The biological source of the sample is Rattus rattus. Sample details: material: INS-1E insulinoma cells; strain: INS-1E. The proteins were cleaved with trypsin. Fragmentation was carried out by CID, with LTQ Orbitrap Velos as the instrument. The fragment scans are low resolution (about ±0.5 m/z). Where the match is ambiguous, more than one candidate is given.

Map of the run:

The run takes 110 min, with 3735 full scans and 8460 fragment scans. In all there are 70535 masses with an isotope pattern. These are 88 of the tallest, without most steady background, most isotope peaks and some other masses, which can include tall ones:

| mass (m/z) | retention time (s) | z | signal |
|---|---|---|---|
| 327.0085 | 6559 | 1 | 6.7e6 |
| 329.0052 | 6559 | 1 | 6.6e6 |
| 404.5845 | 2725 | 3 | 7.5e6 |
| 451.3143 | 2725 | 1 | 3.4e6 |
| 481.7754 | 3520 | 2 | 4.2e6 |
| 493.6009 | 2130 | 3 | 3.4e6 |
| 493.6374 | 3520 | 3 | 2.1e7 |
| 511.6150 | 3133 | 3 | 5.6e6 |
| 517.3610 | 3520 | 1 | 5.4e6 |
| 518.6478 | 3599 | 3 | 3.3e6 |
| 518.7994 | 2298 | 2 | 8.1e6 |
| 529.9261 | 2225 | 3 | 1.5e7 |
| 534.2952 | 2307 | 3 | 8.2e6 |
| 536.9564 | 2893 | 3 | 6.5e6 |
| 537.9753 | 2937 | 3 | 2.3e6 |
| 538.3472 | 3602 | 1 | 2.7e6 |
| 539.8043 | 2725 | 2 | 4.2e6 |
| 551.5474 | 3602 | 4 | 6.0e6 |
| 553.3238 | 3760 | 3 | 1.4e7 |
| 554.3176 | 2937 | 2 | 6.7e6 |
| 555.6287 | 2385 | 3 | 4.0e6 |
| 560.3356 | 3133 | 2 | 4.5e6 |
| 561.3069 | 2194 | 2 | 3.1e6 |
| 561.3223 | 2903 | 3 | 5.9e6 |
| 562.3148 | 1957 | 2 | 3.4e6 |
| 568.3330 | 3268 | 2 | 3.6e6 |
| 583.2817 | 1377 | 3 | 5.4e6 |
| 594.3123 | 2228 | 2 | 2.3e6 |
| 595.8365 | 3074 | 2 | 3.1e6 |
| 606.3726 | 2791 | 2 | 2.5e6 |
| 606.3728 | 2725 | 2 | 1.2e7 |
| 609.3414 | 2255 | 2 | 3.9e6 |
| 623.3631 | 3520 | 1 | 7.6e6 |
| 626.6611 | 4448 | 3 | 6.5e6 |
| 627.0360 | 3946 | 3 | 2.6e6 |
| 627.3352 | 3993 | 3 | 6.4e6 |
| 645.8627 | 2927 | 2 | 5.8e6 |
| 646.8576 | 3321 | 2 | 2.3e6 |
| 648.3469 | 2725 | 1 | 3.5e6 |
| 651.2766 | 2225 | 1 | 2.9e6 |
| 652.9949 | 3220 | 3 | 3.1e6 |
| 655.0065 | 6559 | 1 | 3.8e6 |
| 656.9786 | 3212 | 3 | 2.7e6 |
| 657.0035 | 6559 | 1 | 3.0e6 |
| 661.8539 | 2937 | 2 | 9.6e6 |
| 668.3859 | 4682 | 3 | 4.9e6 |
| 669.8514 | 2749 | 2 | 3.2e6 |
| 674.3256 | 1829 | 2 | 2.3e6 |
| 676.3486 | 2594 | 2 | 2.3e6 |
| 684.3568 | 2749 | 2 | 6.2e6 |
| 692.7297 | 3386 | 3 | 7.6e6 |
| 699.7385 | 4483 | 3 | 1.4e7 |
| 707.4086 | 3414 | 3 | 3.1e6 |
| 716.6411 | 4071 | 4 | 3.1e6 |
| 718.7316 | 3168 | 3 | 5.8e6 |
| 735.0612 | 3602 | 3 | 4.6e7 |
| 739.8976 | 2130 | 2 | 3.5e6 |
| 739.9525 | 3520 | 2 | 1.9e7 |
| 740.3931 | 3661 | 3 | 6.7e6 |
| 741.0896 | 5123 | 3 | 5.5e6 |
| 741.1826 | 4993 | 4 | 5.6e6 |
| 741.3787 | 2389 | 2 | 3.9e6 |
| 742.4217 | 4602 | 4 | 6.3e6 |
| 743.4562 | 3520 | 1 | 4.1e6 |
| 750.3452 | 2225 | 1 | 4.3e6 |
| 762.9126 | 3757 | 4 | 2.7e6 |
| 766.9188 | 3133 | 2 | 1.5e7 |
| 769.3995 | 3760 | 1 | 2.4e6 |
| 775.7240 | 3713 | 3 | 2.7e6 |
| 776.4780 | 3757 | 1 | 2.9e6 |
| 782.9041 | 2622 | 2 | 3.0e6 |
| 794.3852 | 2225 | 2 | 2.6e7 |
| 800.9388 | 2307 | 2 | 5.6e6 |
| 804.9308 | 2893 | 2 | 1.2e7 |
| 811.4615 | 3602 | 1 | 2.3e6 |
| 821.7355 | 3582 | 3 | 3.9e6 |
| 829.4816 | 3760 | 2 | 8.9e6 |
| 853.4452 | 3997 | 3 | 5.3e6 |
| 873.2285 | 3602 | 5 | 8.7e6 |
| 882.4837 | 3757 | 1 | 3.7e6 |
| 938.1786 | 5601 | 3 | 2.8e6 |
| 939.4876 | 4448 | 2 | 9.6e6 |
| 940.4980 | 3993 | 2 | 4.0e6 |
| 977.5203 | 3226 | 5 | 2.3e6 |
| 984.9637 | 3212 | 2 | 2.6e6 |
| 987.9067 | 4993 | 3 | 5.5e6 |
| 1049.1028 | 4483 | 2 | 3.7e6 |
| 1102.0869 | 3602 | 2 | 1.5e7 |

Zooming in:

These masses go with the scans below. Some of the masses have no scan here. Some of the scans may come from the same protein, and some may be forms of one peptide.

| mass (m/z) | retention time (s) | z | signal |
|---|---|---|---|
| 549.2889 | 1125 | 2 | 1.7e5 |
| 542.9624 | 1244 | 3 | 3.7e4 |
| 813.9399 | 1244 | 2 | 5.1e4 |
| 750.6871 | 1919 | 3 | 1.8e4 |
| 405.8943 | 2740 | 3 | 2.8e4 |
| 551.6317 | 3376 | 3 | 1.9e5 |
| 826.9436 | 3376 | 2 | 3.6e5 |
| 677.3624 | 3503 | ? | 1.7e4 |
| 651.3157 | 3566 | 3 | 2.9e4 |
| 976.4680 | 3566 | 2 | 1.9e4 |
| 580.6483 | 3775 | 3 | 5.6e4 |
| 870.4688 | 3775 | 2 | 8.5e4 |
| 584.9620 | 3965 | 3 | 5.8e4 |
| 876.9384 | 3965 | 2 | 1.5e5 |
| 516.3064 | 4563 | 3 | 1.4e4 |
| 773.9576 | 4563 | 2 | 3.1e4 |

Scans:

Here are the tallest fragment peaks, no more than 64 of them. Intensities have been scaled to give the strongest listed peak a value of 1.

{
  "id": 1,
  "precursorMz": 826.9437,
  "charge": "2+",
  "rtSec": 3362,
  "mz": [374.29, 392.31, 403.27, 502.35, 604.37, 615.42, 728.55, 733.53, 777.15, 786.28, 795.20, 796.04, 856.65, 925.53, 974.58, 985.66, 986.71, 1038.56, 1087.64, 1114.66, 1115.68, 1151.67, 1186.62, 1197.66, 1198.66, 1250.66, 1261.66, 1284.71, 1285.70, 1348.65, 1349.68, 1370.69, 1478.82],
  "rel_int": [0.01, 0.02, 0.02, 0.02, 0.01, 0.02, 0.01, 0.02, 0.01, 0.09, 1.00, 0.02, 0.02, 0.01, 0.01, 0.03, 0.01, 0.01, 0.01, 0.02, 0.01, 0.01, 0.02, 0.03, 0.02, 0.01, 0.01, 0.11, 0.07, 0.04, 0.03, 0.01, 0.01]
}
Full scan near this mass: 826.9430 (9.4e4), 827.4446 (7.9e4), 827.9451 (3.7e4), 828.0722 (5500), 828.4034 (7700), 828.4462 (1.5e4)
Peaks accounted for: 403.27 y3, 502.35 y4, 856.65 y7, 985.66 y8, 392.31 b1, 1038.56 b6, 1151.67 b7, 1478.82 b10, 986.71 y8 isotope
Plausible peptides:
#1 [+304.2054]-SM[+15.9949]EEQLLVVER | probable
From: Similar to 2610033H07Rik protein (Predicted), isoform CRA_b (Nop14, A6IK19, Rattus norvegicus)

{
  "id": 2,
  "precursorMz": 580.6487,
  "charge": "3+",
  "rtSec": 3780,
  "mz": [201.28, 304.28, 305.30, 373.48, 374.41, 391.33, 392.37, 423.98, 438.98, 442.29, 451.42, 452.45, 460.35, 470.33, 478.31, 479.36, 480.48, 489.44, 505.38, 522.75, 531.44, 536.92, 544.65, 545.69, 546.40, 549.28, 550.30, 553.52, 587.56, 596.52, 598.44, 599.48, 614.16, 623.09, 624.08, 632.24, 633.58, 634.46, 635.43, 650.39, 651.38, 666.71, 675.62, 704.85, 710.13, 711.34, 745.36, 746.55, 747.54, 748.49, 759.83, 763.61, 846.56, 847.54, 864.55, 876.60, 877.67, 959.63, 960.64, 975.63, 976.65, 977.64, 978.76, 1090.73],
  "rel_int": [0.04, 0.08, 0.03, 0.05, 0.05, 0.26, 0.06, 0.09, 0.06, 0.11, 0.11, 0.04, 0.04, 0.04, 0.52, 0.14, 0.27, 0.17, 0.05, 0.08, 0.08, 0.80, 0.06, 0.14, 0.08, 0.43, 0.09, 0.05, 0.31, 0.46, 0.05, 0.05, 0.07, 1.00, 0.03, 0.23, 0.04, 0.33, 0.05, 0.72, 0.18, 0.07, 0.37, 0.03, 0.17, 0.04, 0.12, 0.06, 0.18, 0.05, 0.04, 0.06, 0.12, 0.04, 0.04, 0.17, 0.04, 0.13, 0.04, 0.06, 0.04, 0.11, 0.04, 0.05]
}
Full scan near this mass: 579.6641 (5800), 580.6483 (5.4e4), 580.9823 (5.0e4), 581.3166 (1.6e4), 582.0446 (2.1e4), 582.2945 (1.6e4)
Peaks accounted for: 304.28 y2, 391.33 y3, 478.31 y4, 549.28 y5, 650.39 y6, 763.61 y7, 864.55 y8, 505.38 b2, 634.46 b3, 747.54 b4, 876.60 b5, 977.64 b6, 489.44 b6++, 1090.73 b7, 596.52 b8++, 632.24 b9++, 675.62 b10++, 460.35 y4-H2O, 846.56 y8-H2O, 423.98 y8-H2O++, 959.63 b6-H2O, 480.48 b6-H2O++, 536.92 b7-H2O++, 587.56 b8-H2O++, 623.09 b9-H2O++, 710.13 b11-H2O++, 479.36 y4 isotope, 550.30 y5 isotope, 635.43 b3 isotope, 651.38 y6 isotope, 748.49 b4 isotope, 877.67 b5 isotope, 960.64 b6-H2O isotope, 978.76 b6 isotope
Plausible peptides:
#1 [+304.2054]-SLEIETLTASSER | confident
From: Zinc finger protein 654 (Zfp654, D3ZMK5, Rattus norvegicus)

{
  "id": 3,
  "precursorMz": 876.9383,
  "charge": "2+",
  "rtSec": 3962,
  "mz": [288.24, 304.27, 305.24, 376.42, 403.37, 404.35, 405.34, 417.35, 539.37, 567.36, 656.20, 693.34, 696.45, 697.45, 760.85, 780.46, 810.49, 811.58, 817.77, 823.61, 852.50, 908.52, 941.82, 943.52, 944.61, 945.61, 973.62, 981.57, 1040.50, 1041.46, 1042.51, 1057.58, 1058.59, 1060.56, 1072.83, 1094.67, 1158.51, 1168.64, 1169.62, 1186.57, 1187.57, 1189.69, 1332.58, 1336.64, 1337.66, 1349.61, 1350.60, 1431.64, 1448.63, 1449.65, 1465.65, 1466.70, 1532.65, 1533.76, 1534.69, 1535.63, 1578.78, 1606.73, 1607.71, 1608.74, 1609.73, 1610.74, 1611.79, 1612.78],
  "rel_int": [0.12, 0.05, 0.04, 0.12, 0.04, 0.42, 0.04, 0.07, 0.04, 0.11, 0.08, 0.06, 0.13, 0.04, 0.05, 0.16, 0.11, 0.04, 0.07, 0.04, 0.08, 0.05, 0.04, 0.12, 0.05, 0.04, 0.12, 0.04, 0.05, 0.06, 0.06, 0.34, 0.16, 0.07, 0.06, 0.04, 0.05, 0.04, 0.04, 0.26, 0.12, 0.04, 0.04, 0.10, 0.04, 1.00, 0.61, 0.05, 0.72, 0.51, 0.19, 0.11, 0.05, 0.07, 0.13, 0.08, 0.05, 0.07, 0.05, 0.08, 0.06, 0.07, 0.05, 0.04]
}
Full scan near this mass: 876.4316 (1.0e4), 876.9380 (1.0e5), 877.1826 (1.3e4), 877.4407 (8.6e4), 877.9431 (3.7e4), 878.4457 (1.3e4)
Peaks accounted for: 288.24 y2, 417.35 y3, 693.34 y5, 780.46 y6, 943.52 y7, 1057.58 y8, 1186.57 y9, 1349.61 y10, 404.35 b1, 567.36 b2, 696.45 b3, 810.49 b4, 973.62 b5, 1060.56 b6, 1336.64 b8, 1465.65 b9, 1578.78 b10, 1040.50 y8-NH3, 1168.64 y9-H2O, 1332.58 y10-NH3, 1042.51 b6-H2O, 1189.69 b7-H2O, 1448.63 b9-NH3, 376.42 a1, 539.37 a2, 405.34 b1 isotope, 697.45 b3 isotope, 811.58 b4 isotope, 944.61 y7 isotope, 1058.59 y8 isotope, 1187.57 y9 isotope, 1337.66 b8 isotope, 1350.60 y10 isotope, 1449.65 b9-NH3 isotope, 1466.70 b9 isotope
Plausible peptides:
#1 [+304.2054]-VYENYSFEELR | confident
From: RCR-type E3 ubiquitin transferase (Mycbp2, A0A8I6A2N3, Rattus norvegicus)

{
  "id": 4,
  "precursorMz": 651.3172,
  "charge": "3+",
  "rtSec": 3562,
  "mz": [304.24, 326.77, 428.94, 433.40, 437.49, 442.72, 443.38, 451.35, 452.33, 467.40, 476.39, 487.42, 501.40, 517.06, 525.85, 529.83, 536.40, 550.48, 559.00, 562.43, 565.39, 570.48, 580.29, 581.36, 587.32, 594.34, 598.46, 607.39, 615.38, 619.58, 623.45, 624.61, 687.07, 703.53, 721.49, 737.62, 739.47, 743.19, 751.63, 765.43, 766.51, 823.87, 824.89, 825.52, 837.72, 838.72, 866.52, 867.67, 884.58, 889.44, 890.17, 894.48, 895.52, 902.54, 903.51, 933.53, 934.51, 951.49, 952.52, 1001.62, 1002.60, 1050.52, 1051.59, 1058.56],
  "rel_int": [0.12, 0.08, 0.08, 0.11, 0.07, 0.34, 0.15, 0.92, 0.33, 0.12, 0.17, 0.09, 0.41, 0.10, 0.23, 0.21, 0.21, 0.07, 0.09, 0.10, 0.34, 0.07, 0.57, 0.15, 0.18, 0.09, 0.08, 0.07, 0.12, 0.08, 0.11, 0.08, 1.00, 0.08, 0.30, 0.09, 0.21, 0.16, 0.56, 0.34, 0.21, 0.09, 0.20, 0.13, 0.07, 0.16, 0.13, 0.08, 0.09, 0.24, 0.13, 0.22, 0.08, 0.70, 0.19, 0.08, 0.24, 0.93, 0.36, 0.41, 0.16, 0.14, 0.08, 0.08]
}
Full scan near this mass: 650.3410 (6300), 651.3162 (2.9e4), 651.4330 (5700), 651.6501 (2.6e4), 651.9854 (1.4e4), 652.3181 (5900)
Peaks accounted for: 304.24 y2, 451.35 y3, 580.29 y4, 765.43 y6, 894.48 y7, 951.49 y8, 476.39 y8++, 1050.52 y9, 525.85 y9++, 607.39 y10++, 565.39 b2, 739.47 b4, 902.54 b5, 1001.62 b6, 1058.56 b7, 529.83 b7++, 594.34 b8++, 687.07 b10++, 751.63 b11++, 824.89 b12++, 889.44 b13++, 934.51 y8-NH3, 721.49 b4-H2O, 581.36 y4 isotope, 766.51 y6 isotope, 895.52 y7 isotope, 903.51 b5 isotope, 952.52 y8 isotope, 1002.60 b6 isotope, 1051.59 y9 isotope
Plausible peptides:
#1 [+304.2054]-M[+15.9949]ISSYVGENAEFER | confident
From: Succinyl-CoA:3-ketoacid coenzyme A transferase 1, mitochondrial (Oxct1, B2GV06, Rattus norvegicus)

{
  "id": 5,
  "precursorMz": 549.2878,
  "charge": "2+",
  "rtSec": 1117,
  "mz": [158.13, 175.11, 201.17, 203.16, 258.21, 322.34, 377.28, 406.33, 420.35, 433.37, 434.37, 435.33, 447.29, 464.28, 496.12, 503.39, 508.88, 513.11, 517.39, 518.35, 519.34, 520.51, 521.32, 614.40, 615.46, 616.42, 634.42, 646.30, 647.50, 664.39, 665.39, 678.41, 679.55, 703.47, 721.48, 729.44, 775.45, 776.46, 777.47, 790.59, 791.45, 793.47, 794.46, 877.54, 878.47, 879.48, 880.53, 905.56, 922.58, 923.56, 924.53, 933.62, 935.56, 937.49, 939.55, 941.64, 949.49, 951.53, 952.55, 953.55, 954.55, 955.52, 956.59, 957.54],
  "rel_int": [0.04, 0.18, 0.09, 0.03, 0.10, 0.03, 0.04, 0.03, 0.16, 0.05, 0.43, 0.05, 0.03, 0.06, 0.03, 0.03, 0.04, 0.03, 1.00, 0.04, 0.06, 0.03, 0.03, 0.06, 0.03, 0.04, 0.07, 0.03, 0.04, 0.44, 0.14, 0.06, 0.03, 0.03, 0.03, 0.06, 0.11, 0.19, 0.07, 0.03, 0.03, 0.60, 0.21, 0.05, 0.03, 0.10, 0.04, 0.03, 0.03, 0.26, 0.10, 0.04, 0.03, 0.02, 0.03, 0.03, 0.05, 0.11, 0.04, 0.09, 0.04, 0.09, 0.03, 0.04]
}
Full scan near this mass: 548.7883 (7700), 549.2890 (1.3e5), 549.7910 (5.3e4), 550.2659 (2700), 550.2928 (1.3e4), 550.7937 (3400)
Peaks accounted for: 175.11 y1, 377.28 y3, 464.28 y4, 664.39 y6, 434.37 b1, 634.42 b3, 721.48 b4, 923.56 b6, 158.13 y1-NH3, 447.29 y4-NH3, 646.30 y6-H2O, 616.42 b3-H2O, 703.47 b4-H2O, 905.56 b6-H2O, 406.33 a1, 519.34 a2, 435.33 b1 isotope, 665.39 y6 isotope, 924.53 b6 isotope
Plausible peptides:
#1 [+304.2054]-ELSSSDR | possible
From: Sulfide:quinone oxidoreductase, mitochondrial (Sqor, A0A9K3Y7D1, Rattus norvegicus), if the peptide is right

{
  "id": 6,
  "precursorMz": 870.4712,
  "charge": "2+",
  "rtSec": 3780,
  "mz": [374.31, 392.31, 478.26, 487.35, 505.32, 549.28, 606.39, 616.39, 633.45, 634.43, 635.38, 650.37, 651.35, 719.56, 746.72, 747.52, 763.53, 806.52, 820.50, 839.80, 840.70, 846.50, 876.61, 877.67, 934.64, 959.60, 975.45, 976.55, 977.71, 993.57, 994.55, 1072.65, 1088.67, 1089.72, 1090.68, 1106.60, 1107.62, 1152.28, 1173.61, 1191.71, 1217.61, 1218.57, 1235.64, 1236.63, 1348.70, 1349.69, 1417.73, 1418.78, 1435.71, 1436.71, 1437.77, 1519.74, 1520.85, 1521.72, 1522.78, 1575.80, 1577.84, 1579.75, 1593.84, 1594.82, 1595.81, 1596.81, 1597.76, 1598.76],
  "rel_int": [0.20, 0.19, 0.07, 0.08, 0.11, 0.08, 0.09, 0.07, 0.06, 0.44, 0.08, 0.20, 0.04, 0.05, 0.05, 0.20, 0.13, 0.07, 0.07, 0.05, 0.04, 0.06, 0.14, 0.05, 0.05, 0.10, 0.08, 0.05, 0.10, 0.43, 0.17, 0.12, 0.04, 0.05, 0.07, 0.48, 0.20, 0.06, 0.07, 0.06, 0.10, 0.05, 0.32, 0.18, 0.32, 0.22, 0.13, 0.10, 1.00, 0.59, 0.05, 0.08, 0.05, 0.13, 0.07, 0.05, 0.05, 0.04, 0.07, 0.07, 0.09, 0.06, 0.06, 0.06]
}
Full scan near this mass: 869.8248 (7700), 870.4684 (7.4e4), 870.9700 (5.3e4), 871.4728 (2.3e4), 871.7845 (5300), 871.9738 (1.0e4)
Same neutral mass as scan 2, in a different charge state and at about the same time. Shared peaks include that scan's b4, b5, b6, b7, y4, y5, y6 and y7.
Peaks accounted for: 478.26 y4, 549.28 y5, 650.37 y6, 763.53 y7, 993.57 y9, 1106.60 y10, 1235.64 y11, 1348.70 y12, 392.31 b1, 505.32 b2, 634.43 b3, 747.52 b4, 876.61 b5, 977.71 b6, 1090.68 b7, 1191.71 b8, 374.31 y3-NH3, 846.50 y8-H2O, 975.45 y9-H2O, 1088.67 y10-H2O, 1217.61 y11-H2O, 487.35 b2-H2O, 616.39 b3-H2O, 959.60 b6-H2O, 1072.65 b7-H2O, 606.39 a3, 719.56 a4, 635.38 b3 isotope, 651.35 y6 isotope, 877.67 b5 isotope, 994.55 y9 isotope, 1107.62 y10 isotope, 1236.63 y11 isotope, 1349.69 y12 isotope
Plausible peptides:
#1 [+304.2054]-SLEIETLTASSER | confident
From: Zinc finger protein 654 (Zfp654, D3ZMK5, Rattus norvegicus)

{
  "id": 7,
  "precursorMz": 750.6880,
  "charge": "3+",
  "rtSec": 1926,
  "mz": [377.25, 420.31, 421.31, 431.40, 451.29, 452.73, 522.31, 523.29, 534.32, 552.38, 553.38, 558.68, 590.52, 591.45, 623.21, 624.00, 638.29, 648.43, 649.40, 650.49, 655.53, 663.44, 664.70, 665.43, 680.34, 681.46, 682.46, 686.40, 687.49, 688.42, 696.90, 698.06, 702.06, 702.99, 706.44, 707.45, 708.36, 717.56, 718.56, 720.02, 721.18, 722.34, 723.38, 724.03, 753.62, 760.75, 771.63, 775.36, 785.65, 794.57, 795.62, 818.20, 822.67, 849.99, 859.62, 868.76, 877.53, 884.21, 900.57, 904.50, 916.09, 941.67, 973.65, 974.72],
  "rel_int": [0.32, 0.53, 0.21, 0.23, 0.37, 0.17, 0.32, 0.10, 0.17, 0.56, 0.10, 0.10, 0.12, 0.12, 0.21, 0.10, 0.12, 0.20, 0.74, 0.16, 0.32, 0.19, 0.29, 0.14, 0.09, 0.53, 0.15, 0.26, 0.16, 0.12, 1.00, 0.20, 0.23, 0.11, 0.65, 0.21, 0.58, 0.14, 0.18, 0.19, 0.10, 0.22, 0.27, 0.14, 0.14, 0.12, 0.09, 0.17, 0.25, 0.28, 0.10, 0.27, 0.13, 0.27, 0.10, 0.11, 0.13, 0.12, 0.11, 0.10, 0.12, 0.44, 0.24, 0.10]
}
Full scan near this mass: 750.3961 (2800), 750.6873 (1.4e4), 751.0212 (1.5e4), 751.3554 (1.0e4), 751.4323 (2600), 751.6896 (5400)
Peaks accounted for: -
Plausible peptides: unknown

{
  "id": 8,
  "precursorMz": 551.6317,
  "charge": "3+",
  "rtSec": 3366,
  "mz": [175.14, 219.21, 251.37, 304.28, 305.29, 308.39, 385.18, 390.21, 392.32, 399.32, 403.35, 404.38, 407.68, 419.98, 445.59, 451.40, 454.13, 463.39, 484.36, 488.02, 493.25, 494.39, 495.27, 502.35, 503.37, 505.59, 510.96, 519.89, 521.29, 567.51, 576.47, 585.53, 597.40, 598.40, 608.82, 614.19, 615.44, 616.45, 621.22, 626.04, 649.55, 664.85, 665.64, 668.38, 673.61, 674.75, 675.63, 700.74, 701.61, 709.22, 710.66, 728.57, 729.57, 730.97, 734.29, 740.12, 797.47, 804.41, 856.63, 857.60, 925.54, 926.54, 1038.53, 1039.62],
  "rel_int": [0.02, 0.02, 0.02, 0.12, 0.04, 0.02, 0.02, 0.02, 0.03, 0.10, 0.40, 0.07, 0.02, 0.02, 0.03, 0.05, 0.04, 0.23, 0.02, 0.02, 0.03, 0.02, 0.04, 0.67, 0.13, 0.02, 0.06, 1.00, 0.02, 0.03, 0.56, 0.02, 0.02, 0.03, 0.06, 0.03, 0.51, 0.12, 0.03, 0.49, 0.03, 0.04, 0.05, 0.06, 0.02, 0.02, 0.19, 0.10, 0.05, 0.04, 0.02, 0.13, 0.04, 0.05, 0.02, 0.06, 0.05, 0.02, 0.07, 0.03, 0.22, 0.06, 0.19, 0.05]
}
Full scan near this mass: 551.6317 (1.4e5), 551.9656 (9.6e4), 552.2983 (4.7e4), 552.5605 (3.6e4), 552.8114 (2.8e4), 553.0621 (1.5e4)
The same neutral mass as scan 1, in a different charge state and at about the same time. The peaks in common include scan 1's b1, b6, y3, y4 and y7.
Peaks accounted for: 175.14 y1, 304.28 y2, 403.35 y3, 502.35 y4, 615.44 y5, 308.39 y5++, 728.57 y6, 856.63 y7, 392.32 b1, 668.38 b3, 797.47 b4, 399.32 b4++, 925.54 b5, 463.39 b5++, 1038.53 b6, 519.89 b6++, 576.47 b7++, 626.04 b8++, 675.63 b9++, 740.12 b10++, 521.29 b2-H2O, 730.97 b10-H2O++, 404.38 y3 isotope, 503.37 y4 isotope, 616.45 y5 isotope, 729.57 y6 isotope, 857.60 y7 isotope, 926.54 b5 isotope, 1039.62 b6 isotope
Plausible peptides:
#1 [+304.2054]-SM[+15.9949]EEQLLVVER | confident
From: Similar to 2610033H07Rik protein (Predicted), isoform CRA_b (Nop14, A6IK19, Rattus norvegicus)

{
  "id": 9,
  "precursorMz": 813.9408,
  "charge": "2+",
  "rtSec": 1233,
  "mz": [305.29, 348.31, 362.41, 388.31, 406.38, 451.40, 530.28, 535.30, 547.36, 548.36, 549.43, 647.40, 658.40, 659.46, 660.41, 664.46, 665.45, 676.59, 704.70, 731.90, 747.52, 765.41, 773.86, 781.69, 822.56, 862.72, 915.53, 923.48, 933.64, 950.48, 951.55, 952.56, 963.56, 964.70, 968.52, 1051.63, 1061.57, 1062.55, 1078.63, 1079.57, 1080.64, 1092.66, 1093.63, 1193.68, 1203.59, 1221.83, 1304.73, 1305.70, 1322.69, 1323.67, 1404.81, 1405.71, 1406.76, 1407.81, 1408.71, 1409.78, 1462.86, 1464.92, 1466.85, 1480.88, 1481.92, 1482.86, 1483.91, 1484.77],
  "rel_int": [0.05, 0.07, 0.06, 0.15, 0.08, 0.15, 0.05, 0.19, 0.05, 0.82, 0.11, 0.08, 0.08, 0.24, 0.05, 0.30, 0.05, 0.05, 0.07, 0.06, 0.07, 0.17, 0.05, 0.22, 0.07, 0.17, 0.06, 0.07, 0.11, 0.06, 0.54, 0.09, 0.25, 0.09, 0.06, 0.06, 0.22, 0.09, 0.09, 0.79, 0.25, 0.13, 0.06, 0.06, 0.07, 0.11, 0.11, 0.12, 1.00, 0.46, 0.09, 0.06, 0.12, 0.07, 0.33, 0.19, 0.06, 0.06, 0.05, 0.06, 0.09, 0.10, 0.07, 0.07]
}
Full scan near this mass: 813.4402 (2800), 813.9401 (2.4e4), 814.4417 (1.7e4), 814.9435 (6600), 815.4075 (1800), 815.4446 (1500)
Peaks accounted for: 451.40 y1, 548.36 y2, 676.59 y3, 862.72 y5, 963.56 y6, 1092.66 y7, 1221.83 y8, 406.38 b1, 535.30 b2, 664.46 b3, 765.41 b4, 822.56 b5, 951.55 b6, 1079.57 b7, 530.28 y2-H2O, 658.40 y3-H2O, 659.46 y3-NH3, 1203.59 y8-H2O, 647.40 b3-NH3, 747.52 b4-H2O, 933.64 b6-H2O, 1061.57 b7-H2O, 923.48 a6, 1051.63 a7, 549.43 y2 isotope, 660.41 y3-NH3 isotope, 665.45 b3 isotope, 952.56 b6 isotope, 964.70 y6 isotope, 1080.64 b7 isotope, 1093.63 y7 isotope
Plausible peptides:
#1 [+304.2054]-TEETGEQPK[+304.2054] | confident
From: ADNP homeobox 2 (Adnp2, A0ABK0LN30, Rattus norvegicus)

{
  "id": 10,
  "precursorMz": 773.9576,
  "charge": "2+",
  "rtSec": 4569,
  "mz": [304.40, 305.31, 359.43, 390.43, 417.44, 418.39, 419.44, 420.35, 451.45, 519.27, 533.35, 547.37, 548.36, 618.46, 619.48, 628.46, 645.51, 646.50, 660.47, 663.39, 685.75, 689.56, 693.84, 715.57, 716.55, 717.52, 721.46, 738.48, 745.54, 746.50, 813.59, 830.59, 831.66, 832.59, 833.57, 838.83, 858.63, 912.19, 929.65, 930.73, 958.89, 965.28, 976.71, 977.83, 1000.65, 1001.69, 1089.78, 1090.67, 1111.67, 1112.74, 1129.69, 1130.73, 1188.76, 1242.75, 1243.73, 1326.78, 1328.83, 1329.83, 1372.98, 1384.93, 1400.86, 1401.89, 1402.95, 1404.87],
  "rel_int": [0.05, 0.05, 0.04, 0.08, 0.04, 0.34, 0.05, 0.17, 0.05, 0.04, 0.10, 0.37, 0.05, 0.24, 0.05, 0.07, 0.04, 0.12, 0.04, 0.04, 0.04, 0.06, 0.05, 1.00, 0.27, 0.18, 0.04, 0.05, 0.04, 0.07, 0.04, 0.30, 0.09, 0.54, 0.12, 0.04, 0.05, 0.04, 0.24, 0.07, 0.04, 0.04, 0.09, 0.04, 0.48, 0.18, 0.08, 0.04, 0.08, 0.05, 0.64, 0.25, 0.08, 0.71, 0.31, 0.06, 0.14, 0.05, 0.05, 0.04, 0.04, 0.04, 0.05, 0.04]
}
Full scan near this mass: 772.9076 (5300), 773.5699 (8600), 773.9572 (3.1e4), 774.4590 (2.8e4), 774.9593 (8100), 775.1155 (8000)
Peaks accounted for: 359.43 y3, 628.46 y6, 715.57 y7, 830.59 y8, 929.65 y9, 1000.65 y10, 1129.69 y11, 418.39 b1, 547.37 b2, 618.46 b3, 717.52 b4, 832.59 b5, 976.71 b7, 1089.78 b8, 1188.76 b9, 1372.98 b11, 813.59 y8-NH3, 1111.67 y11-H2O, 390.43 a1, 689.56 a4, 419.44 b1 isotope, 548.36 b2 isotope, 619.48 b3 isotope, 716.55 y7 isotope, 831.66 y8 isotope, 833.57 b5 isotope, 930.73 y9 isotope, 977.83 b7 isotope, 1001.69 y10 isotope, 1090.67 b8 isotope, 1130.73 y11 isotope
Plausible peptides:
#1 [+304.2054]-LEAVDSGLVALR | confident
From: Structural maintenance of chromosomes protein 5 (Smc5, A0ABK0LTW9, Rattus norvegicus)

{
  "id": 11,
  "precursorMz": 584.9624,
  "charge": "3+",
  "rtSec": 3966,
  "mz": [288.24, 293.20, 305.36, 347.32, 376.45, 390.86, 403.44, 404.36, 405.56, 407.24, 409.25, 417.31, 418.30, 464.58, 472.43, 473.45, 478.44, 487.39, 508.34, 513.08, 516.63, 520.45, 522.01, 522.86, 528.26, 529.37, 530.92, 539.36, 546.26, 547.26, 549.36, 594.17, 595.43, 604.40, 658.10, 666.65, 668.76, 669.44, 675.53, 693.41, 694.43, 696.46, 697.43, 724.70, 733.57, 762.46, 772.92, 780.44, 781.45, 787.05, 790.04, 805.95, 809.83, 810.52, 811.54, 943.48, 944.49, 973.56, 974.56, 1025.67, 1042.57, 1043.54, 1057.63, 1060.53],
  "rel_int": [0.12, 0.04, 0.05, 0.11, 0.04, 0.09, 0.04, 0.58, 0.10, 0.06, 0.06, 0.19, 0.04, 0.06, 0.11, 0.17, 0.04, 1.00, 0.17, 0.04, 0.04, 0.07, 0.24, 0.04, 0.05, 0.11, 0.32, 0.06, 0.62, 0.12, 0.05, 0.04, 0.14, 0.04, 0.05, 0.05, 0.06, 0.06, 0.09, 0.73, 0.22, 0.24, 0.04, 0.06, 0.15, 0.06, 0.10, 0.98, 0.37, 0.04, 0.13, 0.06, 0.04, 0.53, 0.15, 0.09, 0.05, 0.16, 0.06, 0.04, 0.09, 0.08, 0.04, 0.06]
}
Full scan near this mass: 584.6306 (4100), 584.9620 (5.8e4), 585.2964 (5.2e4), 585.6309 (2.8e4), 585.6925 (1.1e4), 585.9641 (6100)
Same neutral mass as scan 3, at another charge and at about the same time. Recurring here: that scan's b5, b6, y2, y3, y5, y6, y7 and y8.
Peaks accounted for: 288.24 y2, 417.31 y3, 546.26 y4, 693.41 y5, 347.32 y5++, 780.44 y6, 390.86 y6++, 943.48 y7, 472.43 y7++, 1057.63 y8, 675.53 y10++, 404.36 b1, 696.46 b3, 810.52 b4, 973.56 b5, 487.39 b5++, 1060.53 b6, 530.92 b6++, 604.40 b7++, 733.57 b9++, 790.04 b10++, 762.46 y6-H2O, 549.36 b2-H2O, 1042.57 b6-H2O, 522.01 b6-H2O++, 595.43 b7-H2O++, 539.36 a2, 529.37 y8++ or y4-NH3, 418.30 y3 isotope, 547.26 y4 isotope, 694.43 y5 isotope, 697.43 b3 isotope, 781.45 y6 isotope, 811.54 b4 isotope, 944.49 y7 isotope, 974.56 b5 isotope
Plausible peptides:
#1 [+304.2054]-VYENYSFEELR | confident
From: RCR-type E3 ubiquitin transferase (Mycbp2, A0A8I6A2N3, Rattus norvegicus)

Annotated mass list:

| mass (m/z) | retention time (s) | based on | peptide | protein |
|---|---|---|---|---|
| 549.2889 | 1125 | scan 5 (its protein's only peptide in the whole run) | [+304.2054]-ELSSSDR (uncertain) | Sqor, if the peptide is right (rests on one peptide) |
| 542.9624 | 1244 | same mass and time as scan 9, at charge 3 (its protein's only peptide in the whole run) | [+304.2054]-TEETGEQPK[+304.2054] | Adnp2 (rests on one peptide) |
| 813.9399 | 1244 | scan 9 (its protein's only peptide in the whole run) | [+304.2054]-TEETGEQPK[+304.2054] | Adnp2 (rests on one peptide) |
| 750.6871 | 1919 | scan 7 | unknown | - |
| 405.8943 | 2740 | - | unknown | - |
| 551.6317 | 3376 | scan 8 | [+304.2054]-SM[+15.9949]EEQLLVVER | Nop14 |
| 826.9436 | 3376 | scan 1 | [+304.2054]-SM[+15.9949]EEQLLVVER | Nop14 |
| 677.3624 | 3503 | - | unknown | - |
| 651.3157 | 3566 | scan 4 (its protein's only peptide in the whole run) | [+304.2054]-M[+15.9949]ISSYVGENAEFER | Oxct1 (rests on one peptide) |
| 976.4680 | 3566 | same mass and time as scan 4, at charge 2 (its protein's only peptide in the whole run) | [+304.2054]-M[+15.9949]ISSYVGENAEFER | Oxct1 (rests on one peptide) |
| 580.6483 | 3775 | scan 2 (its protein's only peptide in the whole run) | [+304.2054]-SLEIETLTASSER | Zfp654 (rests on one peptide) |
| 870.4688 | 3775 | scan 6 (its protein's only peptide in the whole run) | [+304.2054]-SLEIETLTASSER | Zfp654 (rests on one peptide) |
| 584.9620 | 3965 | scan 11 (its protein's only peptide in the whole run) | [+304.2054]-VYENYSFEELR | Mycbp2 (rests on one peptide) |
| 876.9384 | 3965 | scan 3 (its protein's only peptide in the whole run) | [+304.2054]-VYENYSFEELR | Mycbp2 (rests on one peptide) |
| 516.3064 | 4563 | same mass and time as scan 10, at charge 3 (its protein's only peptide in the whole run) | [+304.2054]-LEAVDSGLVALR | Smc5 (rests on one peptide) |
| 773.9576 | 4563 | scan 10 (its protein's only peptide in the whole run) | [+304.2054]-LEAVDSGLVALR | Smc5 (rests on one peptide) |